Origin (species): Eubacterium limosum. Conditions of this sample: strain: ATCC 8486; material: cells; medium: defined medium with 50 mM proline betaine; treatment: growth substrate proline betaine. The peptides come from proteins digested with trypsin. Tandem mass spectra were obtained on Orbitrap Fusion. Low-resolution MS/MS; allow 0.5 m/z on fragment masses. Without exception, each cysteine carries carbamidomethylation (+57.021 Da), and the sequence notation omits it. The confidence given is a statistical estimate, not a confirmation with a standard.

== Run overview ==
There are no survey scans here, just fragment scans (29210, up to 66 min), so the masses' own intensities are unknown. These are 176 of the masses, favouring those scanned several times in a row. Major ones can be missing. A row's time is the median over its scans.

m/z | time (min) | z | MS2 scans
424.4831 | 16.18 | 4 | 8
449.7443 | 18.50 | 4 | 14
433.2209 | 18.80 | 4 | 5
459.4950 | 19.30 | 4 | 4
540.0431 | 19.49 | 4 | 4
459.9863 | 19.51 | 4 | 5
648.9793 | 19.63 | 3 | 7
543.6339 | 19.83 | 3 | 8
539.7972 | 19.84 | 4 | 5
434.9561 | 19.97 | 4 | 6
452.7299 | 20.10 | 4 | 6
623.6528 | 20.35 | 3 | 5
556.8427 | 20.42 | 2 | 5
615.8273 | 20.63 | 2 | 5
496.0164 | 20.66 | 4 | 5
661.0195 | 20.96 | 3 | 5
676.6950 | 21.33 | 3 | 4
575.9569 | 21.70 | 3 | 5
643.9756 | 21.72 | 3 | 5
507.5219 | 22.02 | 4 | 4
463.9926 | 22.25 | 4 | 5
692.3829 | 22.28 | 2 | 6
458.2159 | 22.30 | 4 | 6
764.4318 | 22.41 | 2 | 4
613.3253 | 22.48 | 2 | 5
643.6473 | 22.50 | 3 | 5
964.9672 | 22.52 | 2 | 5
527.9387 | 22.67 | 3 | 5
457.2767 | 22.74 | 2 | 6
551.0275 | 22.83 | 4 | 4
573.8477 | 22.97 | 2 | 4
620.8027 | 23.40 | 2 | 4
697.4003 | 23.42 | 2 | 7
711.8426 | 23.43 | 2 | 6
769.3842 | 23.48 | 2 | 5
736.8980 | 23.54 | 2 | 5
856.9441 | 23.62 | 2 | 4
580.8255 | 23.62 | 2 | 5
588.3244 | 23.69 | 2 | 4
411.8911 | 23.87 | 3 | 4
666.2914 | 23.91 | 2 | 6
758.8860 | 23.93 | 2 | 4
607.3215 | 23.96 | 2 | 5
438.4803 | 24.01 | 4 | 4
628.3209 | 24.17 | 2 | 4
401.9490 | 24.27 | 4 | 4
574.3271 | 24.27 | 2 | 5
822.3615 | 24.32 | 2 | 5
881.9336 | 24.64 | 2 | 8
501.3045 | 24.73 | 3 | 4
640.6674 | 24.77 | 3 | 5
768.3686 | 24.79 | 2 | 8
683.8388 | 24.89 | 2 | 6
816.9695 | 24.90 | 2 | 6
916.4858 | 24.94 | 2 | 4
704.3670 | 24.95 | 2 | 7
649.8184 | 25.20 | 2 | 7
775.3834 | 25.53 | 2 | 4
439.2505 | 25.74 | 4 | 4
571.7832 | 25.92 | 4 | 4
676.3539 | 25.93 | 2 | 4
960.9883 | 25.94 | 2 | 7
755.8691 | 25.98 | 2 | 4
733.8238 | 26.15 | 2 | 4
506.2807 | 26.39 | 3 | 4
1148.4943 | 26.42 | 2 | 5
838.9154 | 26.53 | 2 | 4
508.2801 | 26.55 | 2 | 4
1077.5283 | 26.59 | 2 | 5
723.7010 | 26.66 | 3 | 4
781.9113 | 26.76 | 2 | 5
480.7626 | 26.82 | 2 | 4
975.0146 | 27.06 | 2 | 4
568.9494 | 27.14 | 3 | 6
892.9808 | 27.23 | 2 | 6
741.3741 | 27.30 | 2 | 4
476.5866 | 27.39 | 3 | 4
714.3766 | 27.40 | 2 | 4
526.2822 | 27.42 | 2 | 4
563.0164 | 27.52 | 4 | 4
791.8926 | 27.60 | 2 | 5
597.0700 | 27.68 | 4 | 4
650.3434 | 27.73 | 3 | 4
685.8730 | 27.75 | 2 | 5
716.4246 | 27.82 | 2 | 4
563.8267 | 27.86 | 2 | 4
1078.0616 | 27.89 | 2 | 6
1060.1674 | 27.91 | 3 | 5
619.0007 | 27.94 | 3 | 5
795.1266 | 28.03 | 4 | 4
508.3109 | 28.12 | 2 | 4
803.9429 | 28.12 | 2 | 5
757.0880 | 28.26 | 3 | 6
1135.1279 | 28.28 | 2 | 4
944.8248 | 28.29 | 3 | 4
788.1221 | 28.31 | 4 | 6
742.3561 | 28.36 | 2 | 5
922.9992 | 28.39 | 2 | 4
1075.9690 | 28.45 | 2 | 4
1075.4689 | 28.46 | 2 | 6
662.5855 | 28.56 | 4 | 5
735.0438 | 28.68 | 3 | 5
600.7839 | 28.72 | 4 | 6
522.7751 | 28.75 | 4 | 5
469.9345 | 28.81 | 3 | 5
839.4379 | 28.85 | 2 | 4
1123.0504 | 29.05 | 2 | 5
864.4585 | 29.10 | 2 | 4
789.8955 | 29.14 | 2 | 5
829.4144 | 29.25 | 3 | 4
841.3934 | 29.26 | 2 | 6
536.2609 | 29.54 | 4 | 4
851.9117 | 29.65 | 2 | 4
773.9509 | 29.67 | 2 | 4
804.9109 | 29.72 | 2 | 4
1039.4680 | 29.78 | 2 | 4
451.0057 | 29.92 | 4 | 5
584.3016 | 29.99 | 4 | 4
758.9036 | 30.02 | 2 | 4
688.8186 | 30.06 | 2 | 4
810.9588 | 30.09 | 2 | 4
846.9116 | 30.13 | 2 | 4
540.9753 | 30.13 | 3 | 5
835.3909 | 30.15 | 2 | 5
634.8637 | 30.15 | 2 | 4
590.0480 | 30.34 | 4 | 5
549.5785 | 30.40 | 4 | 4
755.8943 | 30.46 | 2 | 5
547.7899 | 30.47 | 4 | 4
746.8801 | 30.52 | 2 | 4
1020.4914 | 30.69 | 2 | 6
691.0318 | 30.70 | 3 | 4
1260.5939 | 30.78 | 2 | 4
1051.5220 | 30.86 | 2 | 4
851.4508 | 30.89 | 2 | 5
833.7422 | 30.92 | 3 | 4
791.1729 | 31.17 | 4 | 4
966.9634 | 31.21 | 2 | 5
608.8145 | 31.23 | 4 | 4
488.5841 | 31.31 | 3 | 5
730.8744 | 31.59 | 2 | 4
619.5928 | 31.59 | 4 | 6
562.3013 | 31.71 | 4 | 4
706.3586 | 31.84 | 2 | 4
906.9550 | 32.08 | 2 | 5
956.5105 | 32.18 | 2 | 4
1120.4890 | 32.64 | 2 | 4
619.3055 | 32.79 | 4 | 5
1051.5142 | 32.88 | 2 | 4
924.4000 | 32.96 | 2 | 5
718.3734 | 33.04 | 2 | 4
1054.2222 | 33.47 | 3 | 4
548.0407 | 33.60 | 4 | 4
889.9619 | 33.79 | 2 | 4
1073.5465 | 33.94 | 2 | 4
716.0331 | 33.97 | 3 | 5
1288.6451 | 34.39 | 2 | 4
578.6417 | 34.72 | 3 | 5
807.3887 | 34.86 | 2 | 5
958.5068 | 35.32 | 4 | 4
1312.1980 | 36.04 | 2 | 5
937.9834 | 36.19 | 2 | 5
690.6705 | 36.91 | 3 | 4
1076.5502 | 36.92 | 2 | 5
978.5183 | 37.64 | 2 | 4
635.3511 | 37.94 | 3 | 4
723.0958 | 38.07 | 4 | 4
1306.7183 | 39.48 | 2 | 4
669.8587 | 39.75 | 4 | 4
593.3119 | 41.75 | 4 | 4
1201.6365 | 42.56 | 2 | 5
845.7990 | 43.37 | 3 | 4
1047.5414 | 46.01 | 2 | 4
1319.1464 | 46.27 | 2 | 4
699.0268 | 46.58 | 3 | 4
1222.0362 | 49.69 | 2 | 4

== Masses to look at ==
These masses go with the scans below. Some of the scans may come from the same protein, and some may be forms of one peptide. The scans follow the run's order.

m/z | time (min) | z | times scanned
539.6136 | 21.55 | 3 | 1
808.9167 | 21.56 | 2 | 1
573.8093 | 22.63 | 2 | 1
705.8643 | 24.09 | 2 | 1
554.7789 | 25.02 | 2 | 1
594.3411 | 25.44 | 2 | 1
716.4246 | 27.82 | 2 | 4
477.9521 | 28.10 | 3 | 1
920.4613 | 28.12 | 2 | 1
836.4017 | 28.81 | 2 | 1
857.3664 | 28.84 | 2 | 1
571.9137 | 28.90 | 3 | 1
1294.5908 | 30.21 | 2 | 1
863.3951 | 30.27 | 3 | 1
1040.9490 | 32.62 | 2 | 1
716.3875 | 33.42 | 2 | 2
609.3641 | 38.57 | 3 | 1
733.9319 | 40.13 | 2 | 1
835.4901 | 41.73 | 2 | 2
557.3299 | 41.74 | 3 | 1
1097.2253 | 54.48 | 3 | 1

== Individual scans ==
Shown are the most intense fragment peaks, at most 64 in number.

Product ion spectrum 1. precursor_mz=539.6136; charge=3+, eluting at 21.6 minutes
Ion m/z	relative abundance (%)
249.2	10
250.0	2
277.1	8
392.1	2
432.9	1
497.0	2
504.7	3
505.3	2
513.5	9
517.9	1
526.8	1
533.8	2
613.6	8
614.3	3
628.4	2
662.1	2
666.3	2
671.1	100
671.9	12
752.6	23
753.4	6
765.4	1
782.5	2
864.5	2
ID: IYDSEQVHQSIVAK
Match confidence: 90%
Protein: 3-dehydroquinate synthase (B2M23_07515, A0AAC9W2Z3)
What each peak is:
613.6 → y(11)++
671.1 → y(12)++
752.6 → y(13)++
277.1 → b(2)+
864.5 → y(8)-NH3+
249.2 → a(2)+
533.8 → parent-H2O+++

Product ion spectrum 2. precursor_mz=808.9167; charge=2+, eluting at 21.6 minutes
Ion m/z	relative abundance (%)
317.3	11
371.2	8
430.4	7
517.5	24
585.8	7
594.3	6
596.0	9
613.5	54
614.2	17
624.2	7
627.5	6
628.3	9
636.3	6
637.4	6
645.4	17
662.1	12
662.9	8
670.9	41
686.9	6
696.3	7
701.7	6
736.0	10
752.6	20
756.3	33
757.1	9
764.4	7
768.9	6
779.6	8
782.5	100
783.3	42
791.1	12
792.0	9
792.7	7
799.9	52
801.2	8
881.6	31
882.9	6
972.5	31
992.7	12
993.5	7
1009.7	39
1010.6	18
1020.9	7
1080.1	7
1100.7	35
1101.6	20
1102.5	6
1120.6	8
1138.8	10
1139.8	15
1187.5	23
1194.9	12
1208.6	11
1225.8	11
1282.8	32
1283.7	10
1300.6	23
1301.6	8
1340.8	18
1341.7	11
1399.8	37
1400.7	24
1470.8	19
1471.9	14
Same neutral mass as scan 1, in a different charge state and at about the same time. The peaks in common include that scan's y(11)++, y(12)++ and y(13)++.
ID: IYDSEQVHQSIVAK
Match confidence: 99%
Protein: 3-dehydroquinate synthase (B2M23_07515, A0AAC9W2Z3)
What each peak is:
317.3 → y(3)+
430.4 → y(4)+
517.5 → y(5)+
645.4 → y(6)+
782.5 → y(7)+
881.6 → y(8)+
1009.7 → y(9)+
1138.8 → y(10)+
1225.8 → y(11)+
613.5 → y(11)++
1340.8 → y(12)+
670.9 → y(12)++
752.6 → y(13)++
972.5 → b(8)+
1100.7 → b(9)+
1187.5 → b(10)+
594.3 → b(10)++
1300.6 → b(11)+
1399.8 → b(12)+
1470.8 → b(13)+
736.0 → b(13)++
627.5 → y(6)-H2O+
628.3 → y(6)-NH3+
764.4 → y(7)-H2O+
992.7 → y(9)-NH3+
1120.6 → y(10)-H2O+
662.1 → y(12)-H2O++
799.9 → parent-H2O++
783.3 → y(7)+ M+1
993.5 → y(9)-NH3+ M+1
1010.6 → y(9)+ M+1
1101.6 → b(9)+ M+1
1301.6 → b(11)+ M+1
1341.7 → y(12)+ M+1
1400.7 → b(12)+ M+1
1471.9 → b(13)+ M+1

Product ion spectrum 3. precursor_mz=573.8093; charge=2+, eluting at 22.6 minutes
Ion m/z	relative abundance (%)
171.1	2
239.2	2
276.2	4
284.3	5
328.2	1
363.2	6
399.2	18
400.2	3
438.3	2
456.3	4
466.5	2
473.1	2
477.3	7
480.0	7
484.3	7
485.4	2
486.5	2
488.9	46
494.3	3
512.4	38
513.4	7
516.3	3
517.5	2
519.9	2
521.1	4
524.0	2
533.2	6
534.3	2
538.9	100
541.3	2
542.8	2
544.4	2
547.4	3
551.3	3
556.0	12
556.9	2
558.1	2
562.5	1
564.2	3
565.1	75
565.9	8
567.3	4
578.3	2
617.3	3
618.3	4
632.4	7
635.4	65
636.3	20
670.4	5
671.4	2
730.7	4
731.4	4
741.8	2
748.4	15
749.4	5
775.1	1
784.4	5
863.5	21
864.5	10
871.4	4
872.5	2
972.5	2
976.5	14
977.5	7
ID: AVIDIGTNSTR
Match confidence: 99%
Protein: 3-dehydroquinate synthase (B2M23_07515, A0AAC9W2Z3)
What each peak is:
276.2 → y(2)+
363.2 → y(3)+
477.3 → y(4)+
635.4 → y(6)+
748.4 → y(7)+
863.5 → y(8)+
976.5 → y(9)+
488.9 → y(9)++
171.1 → b(2)+
284.3 → b(3)+
399.2 → b(4)+
512.4 → b(5)+
670.4 → b(7)+
784.4 → b(8)+
871.4 → b(9)+
617.3 → y(6)-H2O+
618.3 → y(6)-NH3+
731.4 → y(7)-NH3+
494.3 → b(5)-H2O+
551.3 → b(6)-H2O+
484.3 → a(5)+
565.1 → parent-H2O++
400.2 → b(4)+ M+1
513.4 → b(5)+ M+1
636.3 → y(6)+ M+1
671.4 → b(7)+ M+1
749.4 → y(7)+ M+1
864.5 → y(8)+ M+1
872.5 → b(9)+ M+1
977.5 → y(9)+ M+1

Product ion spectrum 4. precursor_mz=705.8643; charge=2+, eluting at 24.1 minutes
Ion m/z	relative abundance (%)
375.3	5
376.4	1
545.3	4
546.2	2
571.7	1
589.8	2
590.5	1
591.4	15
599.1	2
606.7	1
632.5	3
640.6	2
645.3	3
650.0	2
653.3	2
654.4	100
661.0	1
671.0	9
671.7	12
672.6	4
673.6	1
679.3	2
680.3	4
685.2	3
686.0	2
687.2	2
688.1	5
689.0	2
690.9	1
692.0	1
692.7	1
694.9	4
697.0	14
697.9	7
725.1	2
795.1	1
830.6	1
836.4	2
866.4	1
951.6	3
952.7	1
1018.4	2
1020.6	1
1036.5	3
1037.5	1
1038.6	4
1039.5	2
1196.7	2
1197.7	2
ID: LTGTSDQYGITVR
Match confidence: 99%
Protein: Carbohydrate-binding domain-containing protein (B2M23_18470, A0AAC9QXG8)
What each peak is:
375.3 → y(3)+
545.3 → y(5)+
951.6 → y(8)+
1038.6 → y(9)+
1196.7 → y(11)+
599.1 → y(11)++
1036.5 → b(10)+
697.0 → parent-H2O++
376.4 → y(3)+ M+1
952.7 → y(8)+ M+1
1037.5 → b(10)+ M+1
1039.5 → y(9)+ M+1
1197.7 → y(11)+ M+1

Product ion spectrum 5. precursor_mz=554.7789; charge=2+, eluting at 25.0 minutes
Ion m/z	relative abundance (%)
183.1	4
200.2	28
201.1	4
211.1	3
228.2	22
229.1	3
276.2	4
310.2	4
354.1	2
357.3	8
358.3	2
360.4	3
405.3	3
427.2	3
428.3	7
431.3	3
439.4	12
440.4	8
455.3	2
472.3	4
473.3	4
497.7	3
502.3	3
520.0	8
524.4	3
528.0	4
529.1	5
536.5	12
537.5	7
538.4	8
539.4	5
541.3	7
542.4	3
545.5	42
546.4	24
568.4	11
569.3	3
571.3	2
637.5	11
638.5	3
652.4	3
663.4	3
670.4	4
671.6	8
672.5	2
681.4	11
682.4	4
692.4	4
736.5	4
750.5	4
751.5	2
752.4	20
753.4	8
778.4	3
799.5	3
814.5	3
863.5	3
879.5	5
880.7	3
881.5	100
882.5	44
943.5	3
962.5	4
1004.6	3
ID: NIEALEEYK
Match confidence: 99%
Protein: 3-dehydroquinate synthase (B2M23_07515, A0AAC9W2Z3)
What each peak is:
310.2 → y(2)+
439.4 → y(3)+
568.4 → y(4)+
681.4 → y(5)+
752.4 → y(6)+
881.5 → y(7)+
228.2 → b(2)+
357.3 → b(3)+
428.3 → b(4)+
541.3 → b(5)+
670.4 → b(6)+
799.5 → b(7)+
962.5 → b(8)+
663.4 → y(5)-H2O+
863.5 → y(7)-H2O+
211.1 → b(2)-NH3+
524.4 → b(5)-NH3+
652.4 → b(6)-H2O+
200.2 → a(2)+
545.5 → parent-H2O++
358.3 → b(3)+ M+1
542.4 → b(5)+ M+1
569.3 → y(4)+ M+1
682.4 → y(5)+ M+1
753.4 → y(6)+ M+1
882.5 → y(7)+ M+1

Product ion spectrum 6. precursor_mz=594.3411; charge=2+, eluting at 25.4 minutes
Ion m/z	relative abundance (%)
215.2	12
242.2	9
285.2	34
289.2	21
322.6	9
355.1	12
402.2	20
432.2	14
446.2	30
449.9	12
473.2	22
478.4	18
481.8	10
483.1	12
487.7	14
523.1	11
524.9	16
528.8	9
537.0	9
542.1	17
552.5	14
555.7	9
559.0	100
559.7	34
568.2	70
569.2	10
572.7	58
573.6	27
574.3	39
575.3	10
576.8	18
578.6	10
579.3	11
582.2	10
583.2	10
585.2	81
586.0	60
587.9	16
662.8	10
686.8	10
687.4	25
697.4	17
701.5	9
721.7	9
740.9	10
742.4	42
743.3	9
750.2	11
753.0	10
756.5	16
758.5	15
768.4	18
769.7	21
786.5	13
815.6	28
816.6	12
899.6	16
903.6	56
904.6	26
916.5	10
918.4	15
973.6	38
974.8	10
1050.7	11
ID: ITGTGALTAIGGR
Match confidence: 99%
Protein: Carbohydrate-binding domain-containing protein (B2M23_18470, A0AAC9QXG8)
What each peak is:
289.2 → y(3)+
402.2 → y(4)+
473.2 → y(5)+
574.3 → y(6)+
687.4 → y(7)+
758.5 → y(8)+
815.6 → y(9)+
916.5 → y(10)+
973.6 → y(11)+
215.2 → b(2)+
786.5 → b(9)+
899.6 → b(10)+
355.1 → b(4)-H2O+
697.4 → b(8)-H2O+
768.4 → b(9)-H2O+
585.2 → parent-H2O++
575.3 → y(6)+ M+1
816.6 → y(9)+ M+1
974.8 → y(11)+ M+1

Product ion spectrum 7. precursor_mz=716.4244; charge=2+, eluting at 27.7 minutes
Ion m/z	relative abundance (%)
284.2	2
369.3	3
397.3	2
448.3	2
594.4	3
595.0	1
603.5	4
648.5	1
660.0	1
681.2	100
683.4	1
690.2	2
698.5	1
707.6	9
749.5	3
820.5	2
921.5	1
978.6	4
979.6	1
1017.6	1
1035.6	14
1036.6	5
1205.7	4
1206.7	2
ID: LIGIGGTATTVSTIK
Match confidence: 99%
Protein: 3-dehydroquinate synthase (B2M23_07515, A0AAC9W2Z3)
What each peak is:
448.3 → y(4)+
648.5 → y(6)+
749.5 → y(7)+
820.5 → y(8)+
978.6 → y(10)+
1035.6 → y(11)+
1205.7 → y(13)+
603.5 → y(13)++
284.2 → b(3)+
397.3 → b(4)+
594.4 → b(7)-H2O+
369.3 → a(4)+
707.6 → parent-H2O++
979.6 → y(10)+ M+1
1036.6 → y(11)+ M+1
1206.7 → y(13)+ M+1

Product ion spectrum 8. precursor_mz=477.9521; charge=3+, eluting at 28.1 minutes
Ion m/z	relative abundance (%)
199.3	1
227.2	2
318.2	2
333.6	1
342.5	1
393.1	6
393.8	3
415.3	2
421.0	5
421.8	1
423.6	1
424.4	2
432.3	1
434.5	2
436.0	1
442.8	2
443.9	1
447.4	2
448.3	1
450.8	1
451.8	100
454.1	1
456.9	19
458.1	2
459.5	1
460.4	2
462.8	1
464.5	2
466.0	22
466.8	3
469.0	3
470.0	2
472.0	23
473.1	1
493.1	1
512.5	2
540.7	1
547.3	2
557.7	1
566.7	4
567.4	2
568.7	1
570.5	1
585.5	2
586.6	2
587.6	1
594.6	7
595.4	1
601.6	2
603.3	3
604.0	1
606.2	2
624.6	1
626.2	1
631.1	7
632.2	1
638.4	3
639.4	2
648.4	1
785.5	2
ID: LIGIGGTATTVSTIK
Match confidence: 90%
Protein: 3-dehydroquinate synthase (B2M23_07515, A0AAC9W2Z3)
What each peak is:
603.3 → y(13)++
227.2 → b(2)+
434.5 → b(10)-H2O++
472.0 → parent-H2O+++

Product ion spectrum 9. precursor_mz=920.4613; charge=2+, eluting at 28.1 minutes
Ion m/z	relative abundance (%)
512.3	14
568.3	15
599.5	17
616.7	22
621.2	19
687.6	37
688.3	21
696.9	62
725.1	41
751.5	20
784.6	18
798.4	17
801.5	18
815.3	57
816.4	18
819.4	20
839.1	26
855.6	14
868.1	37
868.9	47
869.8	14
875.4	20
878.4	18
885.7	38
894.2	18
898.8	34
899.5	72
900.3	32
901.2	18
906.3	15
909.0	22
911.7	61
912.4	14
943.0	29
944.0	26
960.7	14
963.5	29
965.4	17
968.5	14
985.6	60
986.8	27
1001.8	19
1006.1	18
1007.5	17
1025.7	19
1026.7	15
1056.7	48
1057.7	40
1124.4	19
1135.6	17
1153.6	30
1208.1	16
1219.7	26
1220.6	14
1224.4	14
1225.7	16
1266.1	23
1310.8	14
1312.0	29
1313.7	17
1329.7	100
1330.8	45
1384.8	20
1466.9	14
ID: LASADYYAGLQAQNLGGK
Match confidence: 90%
Protein: Carbohydrate-binding domain-containing protein (B2M23_18470, A0AAC9QXG8)
What each peak is:
687.6 → y(7)+
985.6 → y(10)+
1056.7 → y(11)+
1219.7 → y(12)+
621.2 → b(6)+
1025.7 → b(10)+
1153.6 → b(11)+
1466.9 → b(14)+
1007.5 → b(10)-H2O+
1135.6 → b(11)-H2O+
911.7 → parent-H2O++
986.8 → y(10)+ M+1
1026.7 → b(10)+ M+1
1057.7 → y(11)+ M+1
1220.6 → y(12)+ M+1

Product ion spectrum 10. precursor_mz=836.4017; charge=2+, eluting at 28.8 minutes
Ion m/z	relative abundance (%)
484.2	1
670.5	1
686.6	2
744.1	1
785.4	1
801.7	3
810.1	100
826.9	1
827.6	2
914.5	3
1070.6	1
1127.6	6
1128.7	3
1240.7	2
ID: ANDMLGGVEDSVSHLK
Match confidence: 90%
Protein: DUF948 domain-containing protein (B2M23_11740, A0AAC9W3E0)
What each peak is:
670.5 → y(6)+
785.4 → y(7)+
914.5 → y(8)+
1127.6 → y(11)+
1240.7 → y(12)+
1128.7 → y(11)+ M+1

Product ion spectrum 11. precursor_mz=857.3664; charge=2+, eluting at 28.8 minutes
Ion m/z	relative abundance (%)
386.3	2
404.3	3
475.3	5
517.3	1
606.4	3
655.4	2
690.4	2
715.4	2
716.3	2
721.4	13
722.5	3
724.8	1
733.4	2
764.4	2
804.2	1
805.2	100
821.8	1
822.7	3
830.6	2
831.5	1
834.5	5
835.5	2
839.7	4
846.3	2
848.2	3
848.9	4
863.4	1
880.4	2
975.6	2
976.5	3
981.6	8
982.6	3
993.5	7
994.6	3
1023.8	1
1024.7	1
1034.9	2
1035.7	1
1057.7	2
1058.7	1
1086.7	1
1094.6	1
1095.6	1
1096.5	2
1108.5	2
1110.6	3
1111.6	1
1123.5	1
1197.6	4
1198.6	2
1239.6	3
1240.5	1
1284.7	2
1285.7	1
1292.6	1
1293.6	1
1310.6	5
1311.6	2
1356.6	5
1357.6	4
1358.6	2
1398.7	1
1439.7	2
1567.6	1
ID: DAENSSEFIDMAEQK
Match confidence: 99%
Protein: 3-dehydroquinate synthase (B2M23_07515, A0AAC9W2Z3)
What each peak is:
404.3 → y(3)+
475.3 → y(4)+
606.4 → y(5)+
721.4 → y(6)+
834.5 → y(7)+
981.6 → y(8)+
1110.6 → y(9)+
1197.6 → y(10)+
1284.7 → y(11)+
733.4 → b(7)+
880.4 → b(8)+
993.5 → b(9)+
1108.5 → b(10)+
1239.6 → b(11)+
1310.6 → b(12)+
1439.7 → b(13)+
975.6 → b(9)-H2O+
976.5 → b(9)-NH3+
722.5 → y(6)+ M+1
835.5 → y(7)+ M+1
982.6 → y(8)+ M+1
994.6 → b(9)+ M+1
1111.6 → y(9)+ M+1
1198.6 → y(10)+ M+1
1240.5 → b(11)+ M+1
1285.7 → y(11)+ M+1
1311.6 → b(12)+ M+1

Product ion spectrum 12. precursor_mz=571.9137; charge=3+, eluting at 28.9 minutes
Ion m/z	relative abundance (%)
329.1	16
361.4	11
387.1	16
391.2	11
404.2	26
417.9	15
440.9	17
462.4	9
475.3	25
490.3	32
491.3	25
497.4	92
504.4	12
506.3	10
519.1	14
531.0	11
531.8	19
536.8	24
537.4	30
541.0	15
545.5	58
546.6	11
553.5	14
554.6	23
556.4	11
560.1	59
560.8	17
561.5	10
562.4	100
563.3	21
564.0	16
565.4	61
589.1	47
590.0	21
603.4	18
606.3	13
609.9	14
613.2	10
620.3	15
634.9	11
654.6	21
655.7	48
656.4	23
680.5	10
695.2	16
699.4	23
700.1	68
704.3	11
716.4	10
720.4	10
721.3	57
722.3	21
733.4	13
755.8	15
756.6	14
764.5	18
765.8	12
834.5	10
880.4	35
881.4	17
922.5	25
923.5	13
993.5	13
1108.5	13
Same neutral mass as scan 11, in a different charge state and at about the same time. Shared peaks include that scan's b(8)+, b(9)+, b(10)+, y(3)+, y(4)+, y(5)+, y(6)+ and y(7)+.
ID: DAENSSEFIDMAEQK
Match confidence: 99%
Protein: 3-dehydroquinate synthase (B2M23_07515, A0AAC9W2Z3)
What each peak is:
404.2 → y(3)+
475.3 → y(4)+
606.3 → y(5)+
721.3 → y(6)+
361.4 → y(6)++
834.5 → y(7)+
417.9 → y(7)++
700.1 → y(12)++
764.5 → y(13)++
733.4 → b(7)+
880.4 → b(8)+
440.9 → b(8)++
993.5 → b(9)+
497.4 → b(9)++
1108.5 → b(10)+
620.3 → b(11)++
655.7 → b(12)++
720.4 → b(13)++
704.3 → y(6)-NH3+
722.3 → y(6)+ M+1
881.4 → b(8)+ M+1

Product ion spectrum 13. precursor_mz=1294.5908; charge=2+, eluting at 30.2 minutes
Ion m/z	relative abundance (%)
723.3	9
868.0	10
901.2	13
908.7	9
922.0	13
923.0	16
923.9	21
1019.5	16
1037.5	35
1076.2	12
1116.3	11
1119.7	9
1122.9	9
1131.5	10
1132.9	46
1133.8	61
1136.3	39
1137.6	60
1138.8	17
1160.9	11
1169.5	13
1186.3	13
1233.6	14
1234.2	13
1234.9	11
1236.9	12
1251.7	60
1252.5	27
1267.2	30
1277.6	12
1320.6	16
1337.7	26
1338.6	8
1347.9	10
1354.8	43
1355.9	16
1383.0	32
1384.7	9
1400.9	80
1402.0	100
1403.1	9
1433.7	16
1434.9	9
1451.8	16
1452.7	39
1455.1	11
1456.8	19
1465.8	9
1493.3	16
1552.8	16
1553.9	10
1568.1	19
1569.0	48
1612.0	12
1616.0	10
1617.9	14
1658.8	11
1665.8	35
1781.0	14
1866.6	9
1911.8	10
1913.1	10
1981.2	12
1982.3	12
ID: AQIHNIMDNVDSITQNADDMTNK
Match confidence: 99%
Protein: DUF948 domain-containing protein (B2M23_11740, A0AAC9W3E0)
What each peak is:
723.3 → y(6)+
1137.6 → y(10)+
1337.7 → y(12)+
1452.7 → y(13)+
1665.8 → y(15)+
1911.8 → y(17)+
1037.5 → b(9)+
1251.7 → b(11)+
1451.8 → b(13)+
1552.8 → b(14)+
1433.7 → b(13)-H2O+
1019.5 → b(9)-H2O+ or y(9)-NH3+
1233.6 → b(11)-H2O+ or y(11)-NH3+
1320.6 → b(12)-H2O+ or y(12)-NH3+
1138.8 → y(10)+ M+1
1252.5 → b(11)+ M+1
1338.6 → y(12)+ M+1
1434.9 → b(13)-H2O+ M+1
1553.9 → b(14)+ M+1

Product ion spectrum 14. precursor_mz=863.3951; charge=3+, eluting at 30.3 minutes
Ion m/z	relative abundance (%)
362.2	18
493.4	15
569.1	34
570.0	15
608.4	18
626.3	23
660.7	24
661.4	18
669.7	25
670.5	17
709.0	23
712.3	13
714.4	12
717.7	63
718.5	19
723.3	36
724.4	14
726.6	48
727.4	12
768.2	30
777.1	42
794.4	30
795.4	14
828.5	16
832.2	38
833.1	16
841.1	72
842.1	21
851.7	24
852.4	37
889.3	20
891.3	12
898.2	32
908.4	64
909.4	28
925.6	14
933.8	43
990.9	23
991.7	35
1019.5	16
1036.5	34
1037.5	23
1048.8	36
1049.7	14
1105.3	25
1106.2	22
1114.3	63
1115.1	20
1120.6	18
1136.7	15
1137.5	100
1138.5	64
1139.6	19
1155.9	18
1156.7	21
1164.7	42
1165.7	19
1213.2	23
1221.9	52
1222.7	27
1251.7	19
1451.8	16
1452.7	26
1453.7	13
The same neutral mass as scan 13, at another charge and at about the same time. Shared peaks include that scan's b(11)+, b(13)+, y(6)+, y(10)+ and y(13)+.
ID: AQIHNIMDNVDSITQNADDMTNK
Match confidence: 99%
Protein: DUF948 domain-containing protein (B2M23_11740, A0AAC9W3E0)
What each peak is:
362.2 → y(3)+
493.4 → y(4)+
608.4 → y(5)+
723.3 → y(6)+
794.4 → y(7)+
908.4 → y(8)+
1036.5 → y(9)+
1137.5 → y(10)+
1452.7 → y(13)+
1136.7 → b(10)+
1251.7 → b(11)+
1451.8 → b(13)+
726.6 → b(13)++
777.1 → b(14)++
841.1 → b(15)++
898.2 → b(16)++
933.8 → b(17)++
990.9 → b(18)++
1048.8 → b(19)++
1114.3 → b(20)++
1164.7 → b(21)++
1221.9 → b(22)++
1120.6 → y(10)-NH3+
832.2 → b(15)-H2O++
626.3 → b(11)++ or y(11)++
669.7 → y(12)++ or b(12)++
1019.5 → b(9)-H2O+ or y(9)-NH3+
724.4 → y(6)+ M+1
795.4 → y(7)+ M+1
909.4 → y(8)+ M+1
1138.5 → y(10)+ M+1
1453.7 → y(13)+ M+1

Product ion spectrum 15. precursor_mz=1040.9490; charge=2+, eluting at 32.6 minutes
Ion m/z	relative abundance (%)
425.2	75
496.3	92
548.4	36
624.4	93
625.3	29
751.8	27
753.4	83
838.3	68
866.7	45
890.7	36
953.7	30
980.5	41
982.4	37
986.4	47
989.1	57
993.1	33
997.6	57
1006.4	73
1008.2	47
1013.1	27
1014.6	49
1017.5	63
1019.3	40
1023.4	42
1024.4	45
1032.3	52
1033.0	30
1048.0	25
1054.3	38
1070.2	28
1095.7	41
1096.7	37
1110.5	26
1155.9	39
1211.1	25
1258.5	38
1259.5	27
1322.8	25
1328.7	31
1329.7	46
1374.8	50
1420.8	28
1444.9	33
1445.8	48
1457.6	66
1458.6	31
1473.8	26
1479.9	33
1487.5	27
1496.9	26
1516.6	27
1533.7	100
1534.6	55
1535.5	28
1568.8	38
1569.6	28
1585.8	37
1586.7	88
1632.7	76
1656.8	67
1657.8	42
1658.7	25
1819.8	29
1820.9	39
ID: DSFVVCDYDNLEGAAYSR
Match confidence: 99%
Protein: 3-dehydroquinate synthase (B2M23_07515, A0AAC9W2Z3)
What each peak is:
425.2 → y(3)+
496.3 → y(4)+
624.4 → y(6)+
753.4 → y(7)+
980.5 → y(9)+
1095.7 → y(10)+
1258.5 → y(11)+
1533.7 → y(13)+
1632.7 → y(14)+
986.4 → b(8)+
1328.7 → b(11)+
1457.6 → b(12)+
1585.8 → b(14)+
1656.8 → b(15)+
1819.8 → b(16)+
1516.6 → y(13)-NH3+
548.4 → b(5)+ or y(10)++
866.7 → y(15)++ or y(8)+
1032.3 → parent-H2O++
625.3 → y(6)+ M+1
1259.5 → y(11)+ M+1
1458.6 → b(12)+ M+1
1534.6 → y(13)+ M+1
1657.8 → b(15)+ M+1
1820.9 → b(16)+ M+1

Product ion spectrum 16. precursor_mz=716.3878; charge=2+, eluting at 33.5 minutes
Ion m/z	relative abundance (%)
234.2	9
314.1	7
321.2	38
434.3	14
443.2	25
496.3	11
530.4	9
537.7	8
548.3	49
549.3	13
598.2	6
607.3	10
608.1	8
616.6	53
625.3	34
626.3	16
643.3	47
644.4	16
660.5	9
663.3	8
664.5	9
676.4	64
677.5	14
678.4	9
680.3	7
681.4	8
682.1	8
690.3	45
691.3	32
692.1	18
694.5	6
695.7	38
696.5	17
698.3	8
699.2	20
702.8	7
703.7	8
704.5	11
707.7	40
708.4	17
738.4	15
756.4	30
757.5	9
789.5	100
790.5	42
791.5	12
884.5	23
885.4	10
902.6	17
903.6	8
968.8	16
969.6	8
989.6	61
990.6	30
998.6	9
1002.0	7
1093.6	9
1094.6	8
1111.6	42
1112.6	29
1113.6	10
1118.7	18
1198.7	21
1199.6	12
ID: AELESIIQNLSSK
Match confidence: 99%
Protein: 3-dehydroquinate synthase (B2M23_07515, A0AAC9W2Z3)
What each peak is:
234.2 → y(2)+
321.2 → y(3)+
434.3 → y(4)+
548.3 → y(5)+
676.4 → y(6)+
789.5 → y(7)+
902.6 → y(8)+
989.6 → y(9)+
1118.7 → y(10)+
616.6 → y(11)++
314.1 → b(3)+
443.2 → b(4)+
530.4 → b(5)+
643.3 → b(6)+
756.4 → b(7)+
884.5 → b(8)+
998.6 → b(9)+
1111.6 → b(10)+
1198.7 → b(11)+
625.3 → b(6)-H2O+
738.4 → b(7)-H2O+
1093.6 → b(10)-H2O+
707.7 → parent-H2O++
549.3 → y(5)+ M+1
626.3 → b(6)-H2O+ M+1
644.4 → b(6)+ M+1
677.5 → y(6)+ M+1
757.5 → b(7)+ M+1
790.5 → y(7)+ M+1
885.4 → b(8)+ M+1
903.6 → y(8)+ M+1
990.6 → y(9)+ M+1
1112.6 → b(10)+ M+1
1199.6 → b(11)+ M+1

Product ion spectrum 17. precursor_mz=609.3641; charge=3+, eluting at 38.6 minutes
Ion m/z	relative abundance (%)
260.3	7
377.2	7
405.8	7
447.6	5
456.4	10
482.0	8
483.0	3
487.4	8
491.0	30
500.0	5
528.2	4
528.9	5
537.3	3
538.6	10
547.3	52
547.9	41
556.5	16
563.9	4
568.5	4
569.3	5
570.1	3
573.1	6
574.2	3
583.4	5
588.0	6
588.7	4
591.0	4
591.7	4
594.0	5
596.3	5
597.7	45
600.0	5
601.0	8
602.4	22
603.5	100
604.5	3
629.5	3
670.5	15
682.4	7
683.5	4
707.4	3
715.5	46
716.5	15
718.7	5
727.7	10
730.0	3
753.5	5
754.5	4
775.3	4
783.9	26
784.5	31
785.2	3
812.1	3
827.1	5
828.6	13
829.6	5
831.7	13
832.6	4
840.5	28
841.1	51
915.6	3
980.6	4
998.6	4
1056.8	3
ID: RADIIIAGTSILDNILK
Match confidence: 99%
Protein: 3-dehydroquinate synthase (B2M23_07515, A0AAC9W2Z3)
What each peak is:
260.3 → y(2)+
487.4 → y(4)+
602.4 → y(5)+
715.5 → y(6)+
828.6 → y(7)+
915.6 → y(8)+
629.5 → y(12)++
569.3 → b(5)+
682.4 → b(6)+
753.5 → b(7)+
377.2 → b(7)++
998.6 → b(10)+
556.5 → b(11)++
670.5 → b(13)++
727.7 → b(14)++
783.9 → b(15)++
840.5 → b(16)++
980.6 → b(10)-H2O+
491.0 → b(10)-H2O++
547.3 → b(11)-H2O++
831.7 → b(16)-H2O++
456.4 → b(9)++ or b(4)+
603.5 → parent-H2O+++
683.5 → b(6)+ M+1
716.5 → y(6)+ M+1
829.6 → y(7)+ M+1

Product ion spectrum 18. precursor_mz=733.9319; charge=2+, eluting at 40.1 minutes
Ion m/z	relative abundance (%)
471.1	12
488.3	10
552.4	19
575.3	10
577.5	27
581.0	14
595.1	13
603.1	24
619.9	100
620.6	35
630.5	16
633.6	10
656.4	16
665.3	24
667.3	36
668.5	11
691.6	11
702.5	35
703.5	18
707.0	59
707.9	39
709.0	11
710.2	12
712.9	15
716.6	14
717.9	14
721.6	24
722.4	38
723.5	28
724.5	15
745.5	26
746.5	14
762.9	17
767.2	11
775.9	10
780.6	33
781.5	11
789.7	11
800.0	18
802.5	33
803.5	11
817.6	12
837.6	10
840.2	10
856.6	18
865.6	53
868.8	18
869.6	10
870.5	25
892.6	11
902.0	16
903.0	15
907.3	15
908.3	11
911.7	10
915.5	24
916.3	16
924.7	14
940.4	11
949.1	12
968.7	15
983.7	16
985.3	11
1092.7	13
ID: DIPLIIGGIEASLR
Match confidence: 90%
Protein: YgiQ family radical SAM protein (B2M23_14850, A0AAC9QVX5)
What each peak is:
575.3 → y(5)+
745.5 → y(7)+
802.5 → y(8)+
915.5 → y(9)+
619.9 → y(12)++
552.4 → b(5)+
665.3 → b(6)+
722.4 → b(7)+
892.6 → b(9)+
1092.7 → b(11)+
746.5 → y(7)+ M+1
803.5 → y(8)+ M+1
916.3 → y(9)+ M+1

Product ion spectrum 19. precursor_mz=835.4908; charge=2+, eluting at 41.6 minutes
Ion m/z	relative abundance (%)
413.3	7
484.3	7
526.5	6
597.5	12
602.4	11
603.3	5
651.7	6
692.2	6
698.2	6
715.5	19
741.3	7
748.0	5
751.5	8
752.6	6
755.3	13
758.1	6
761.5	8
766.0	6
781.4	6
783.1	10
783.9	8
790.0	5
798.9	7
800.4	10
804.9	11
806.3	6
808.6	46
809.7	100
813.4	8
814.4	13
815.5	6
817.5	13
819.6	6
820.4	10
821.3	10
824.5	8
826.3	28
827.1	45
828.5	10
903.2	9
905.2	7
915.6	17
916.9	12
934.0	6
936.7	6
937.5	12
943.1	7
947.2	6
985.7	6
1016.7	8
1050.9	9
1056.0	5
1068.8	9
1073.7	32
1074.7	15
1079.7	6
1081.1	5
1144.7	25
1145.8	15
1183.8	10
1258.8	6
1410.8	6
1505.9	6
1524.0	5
Against scan 17, the neutral mass is about 156.10 Da lighter. Recurring here: that scan's y(5)+, y(6)+, y(7)+ and y(8)+. Shifted by that mass: scan 17's b(5)+ to 413.3 (b(4)+ here), b(6)+ to 526.5 (b(5)+ here), b(7)+ to 597.5 (b(6)+ here).
ID: ADIIIAGTSILDNILK
Match confidence: 99%
Protein: 3-dehydroquinate synthase (B2M23_07515, A0AAC9W2Z3)
What each peak is:
602.4 → y(5)+
715.5 → y(6)+
828.5 → y(7)+
915.6 → y(8)+
1016.7 → y(9)+
1073.7 → y(10)+
1144.7 → y(11)+
413.3 → b(4)+
526.5 → b(5)+
597.5 → b(6)+
1068.8 → b(11)+
1183.8 → b(12)+
1410.8 → b(14)+
1524.0 → b(15)+
824.5 → b(9)-H2O+
1505.9 → b(15)-H2O+
603.3 → y(5)+ M+1
1074.7 → y(10)+ M+1
1145.8 → y(11)+ M+1

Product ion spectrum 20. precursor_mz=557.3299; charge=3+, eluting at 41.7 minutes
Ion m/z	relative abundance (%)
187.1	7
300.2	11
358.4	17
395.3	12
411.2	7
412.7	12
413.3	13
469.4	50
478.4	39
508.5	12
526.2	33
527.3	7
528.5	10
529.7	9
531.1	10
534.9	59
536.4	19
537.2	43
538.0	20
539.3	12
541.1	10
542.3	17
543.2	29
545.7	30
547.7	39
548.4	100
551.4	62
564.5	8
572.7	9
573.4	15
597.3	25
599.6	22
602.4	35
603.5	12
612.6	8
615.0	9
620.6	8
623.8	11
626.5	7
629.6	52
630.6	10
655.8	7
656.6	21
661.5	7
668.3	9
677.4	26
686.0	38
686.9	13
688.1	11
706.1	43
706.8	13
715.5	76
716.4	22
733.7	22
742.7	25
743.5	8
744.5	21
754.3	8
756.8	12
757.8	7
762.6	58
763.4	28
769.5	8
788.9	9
Same neutral mass as scan 19, in a different charge state and at about the same time. Recurring here: that scan's b(4)+, b(5)+, b(6)+, y(5)+ and y(6)+.
ID: ADIIIAGTSILDNILK
Match confidence: 99%
Protein: 3-dehydroquinate synthase (B2M23_07515, A0AAC9W2Z3)
What each peak is:
602.4 → y(5)+
715.5 → y(6)+
358.4 → y(6)++
537.2 → y(10)++
572.7 → y(11)++
629.6 → y(12)++
686.0 → y(13)++
742.7 → y(14)++
187.1 → b(2)+
300.2 → b(3)+
413.3 → b(4)+
526.2 → b(5)+
597.3 → b(6)+
478.4 → b(10)++
534.9 → b(11)++
706.1 → b(14)++
762.6 → b(15)++
395.3 → b(4)-H2O+
469.4 → y(4)-H2O+ or b(10)-H2O++
551.4 → parent-H2O+++
527.3 → b(5)+ M+1
603.5 → y(5)+ M+1
716.4 → y(6)+ M+1

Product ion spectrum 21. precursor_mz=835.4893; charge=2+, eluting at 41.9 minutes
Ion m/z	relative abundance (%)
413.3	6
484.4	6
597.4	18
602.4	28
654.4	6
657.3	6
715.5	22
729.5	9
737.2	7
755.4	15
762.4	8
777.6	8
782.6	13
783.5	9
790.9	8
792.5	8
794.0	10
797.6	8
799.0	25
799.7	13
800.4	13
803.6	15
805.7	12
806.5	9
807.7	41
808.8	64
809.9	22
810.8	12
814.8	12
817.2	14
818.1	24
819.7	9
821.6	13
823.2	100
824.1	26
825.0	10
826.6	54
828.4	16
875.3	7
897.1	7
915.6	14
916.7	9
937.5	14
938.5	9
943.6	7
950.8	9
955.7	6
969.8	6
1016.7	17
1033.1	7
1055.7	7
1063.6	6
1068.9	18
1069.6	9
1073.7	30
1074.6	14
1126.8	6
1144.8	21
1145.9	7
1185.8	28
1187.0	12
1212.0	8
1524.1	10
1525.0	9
The same precursor as scan 19 and at about the same time. The peaks in common include that scan's b(15)+, y(5)+, y(6)+, y(7)+, y(8)+, y(9)+, y(10)+ and y(11)+.
ID: ADIIIAGTSILDNILK
Match confidence: 99%
Protein: 3-dehydroquinate synthase (B2M23_07515, A0AAC9W2Z3)
What each peak is:
602.4 → y(5)+
715.5 → y(6)+
828.4 → y(7)+
915.6 → y(8)+
1016.7 → y(9)+
1073.7 → y(10)+
1144.8 → y(11)+
413.3 → b(4)+
597.4 → b(6)+
654.4 → b(7)+
755.4 → b(8)+
955.7 → b(10)+
1524.1 → b(15)+
1055.7 → y(10)-H2O+
1126.8 → y(11)-H2O+
826.6 → parent-H2O++
916.7 → y(8)+ M+1
1074.6 → y(10)+ M+1
1145.9 → y(11)+ M+1
1525.0 → b(15)+ M+1

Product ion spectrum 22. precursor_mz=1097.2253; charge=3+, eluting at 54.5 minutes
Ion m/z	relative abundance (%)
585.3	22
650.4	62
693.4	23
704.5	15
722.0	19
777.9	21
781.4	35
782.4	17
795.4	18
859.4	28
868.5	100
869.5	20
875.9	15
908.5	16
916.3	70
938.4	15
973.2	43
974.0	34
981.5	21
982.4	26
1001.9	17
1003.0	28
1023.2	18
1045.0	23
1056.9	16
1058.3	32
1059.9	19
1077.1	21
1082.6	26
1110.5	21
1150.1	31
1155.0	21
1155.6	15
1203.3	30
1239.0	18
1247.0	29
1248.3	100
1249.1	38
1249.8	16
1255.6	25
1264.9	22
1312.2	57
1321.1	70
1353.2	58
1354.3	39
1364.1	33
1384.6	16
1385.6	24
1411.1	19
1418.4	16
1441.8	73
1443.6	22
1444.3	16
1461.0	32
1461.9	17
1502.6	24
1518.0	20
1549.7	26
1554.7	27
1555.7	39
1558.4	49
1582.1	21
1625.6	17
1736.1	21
ID: unknown

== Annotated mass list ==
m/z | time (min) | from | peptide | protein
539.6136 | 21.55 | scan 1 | IYDSEQVHQSIVAK | 3-dehydroquinate synthase (A0AAC9W2Z3)
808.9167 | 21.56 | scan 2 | IYDSEQVHQSIVAK | 3-dehydroquinate synthase (A0AAC9W2Z3)
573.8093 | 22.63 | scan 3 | AVIDIGTNSTR | 3-dehydroquinate synthase (A0AAC9W2Z3)
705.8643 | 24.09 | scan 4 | LTGTSDQYGITVR | Carbohydrate-binding domain-containing protein (A0AAC9QXG8)
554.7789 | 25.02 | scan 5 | NIEALEEYK | 3-dehydroquinate synthase (A0AAC9W2Z3)
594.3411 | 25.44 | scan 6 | ITGTGALTAIGGR | Carbohydrate-binding domain-containing protein (A0AAC9QXG8)
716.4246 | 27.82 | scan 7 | LIGIGGTATTVSTIK | 3-dehydroquinate synthase (A0AAC9W2Z3)
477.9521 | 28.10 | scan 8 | LIGIGGTATTVSTIK | 3-dehydroquinate synthase (A0AAC9W2Z3)
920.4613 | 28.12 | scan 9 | LASADYYAGLQAQNLGGK | Carbohydrate-binding domain-containing protein (A0AAC9QXG8)
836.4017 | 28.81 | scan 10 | ANDMLGGVEDSVSHLK | DUF948 domain-containing protein (A0AAC9W3E0)
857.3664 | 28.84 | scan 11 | DAENSSEFIDMAEQK | 3-dehydroquinate synthase (A0AAC9W2Z3)
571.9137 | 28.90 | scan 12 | DAENSSEFIDMAEQK | 3-dehydroquinate synthase (A0AAC9W2Z3)
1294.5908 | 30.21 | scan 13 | AQIHNIMDNVDSITQNADDMTNK | DUF948 domain-containing protein (A0AAC9W3E0)
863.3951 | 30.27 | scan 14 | AQIHNIMDNVDSITQNADDMTNK | DUF948 domain-containing protein (A0AAC9W3E0)
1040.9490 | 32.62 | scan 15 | DSFVVCDYDNLEGAAYSR | 3-dehydroquinate synthase (A0AAC9W2Z3)
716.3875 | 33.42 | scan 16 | AELESIIQNLSSK | 3-dehydroquinate synthase (A0AAC9W2Z3)
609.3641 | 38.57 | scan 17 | RADIIIAGTSILDNILK | 3-dehydroquinate synthase (A0AAC9W2Z3)
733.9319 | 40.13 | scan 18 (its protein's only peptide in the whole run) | DIPLIIGGIEASLR | YgiQ family radical SAM protein (A0AAC9QVX5) (rests on one peptide)
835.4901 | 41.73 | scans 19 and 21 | ADIIIAGTSILDNILK | 3-dehydroquinate synthase (A0AAC9W2Z3)
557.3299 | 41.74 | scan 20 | ADIIIAGTSILDNILK | 3-dehydroquinate synthase (A0AAC9W2Z3)
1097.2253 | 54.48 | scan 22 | not assigned | -

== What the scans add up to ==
- Scans 1, 2, 3, 5, 7, 8, 11, 12, 15, 16, 17, 19, 20 and 21: 9 peptides of 3-dehydroquinate synthase (B2M23_07515, A0AAC9W2Z3). These scans cover residues 15-25, 67-75, 96-110, 213-227, 232-258, 273-289 and 294-311 of its 317 residues.
- Scans 4, 6 and 9: 3 peptides of Carbohydrate-binding domain-containing protein (B2M23_18470, A0AAC9QXG8). These scans cover residues 77-89, 137-154 and 160-172 of its 364 residues.
- Scans 10, 13 and 14: 2 peptides of DUF948 domain-containing protein (B2M23_11740, A0AAC9W3E0). These scans cover residues 50-88 of its 127 residues.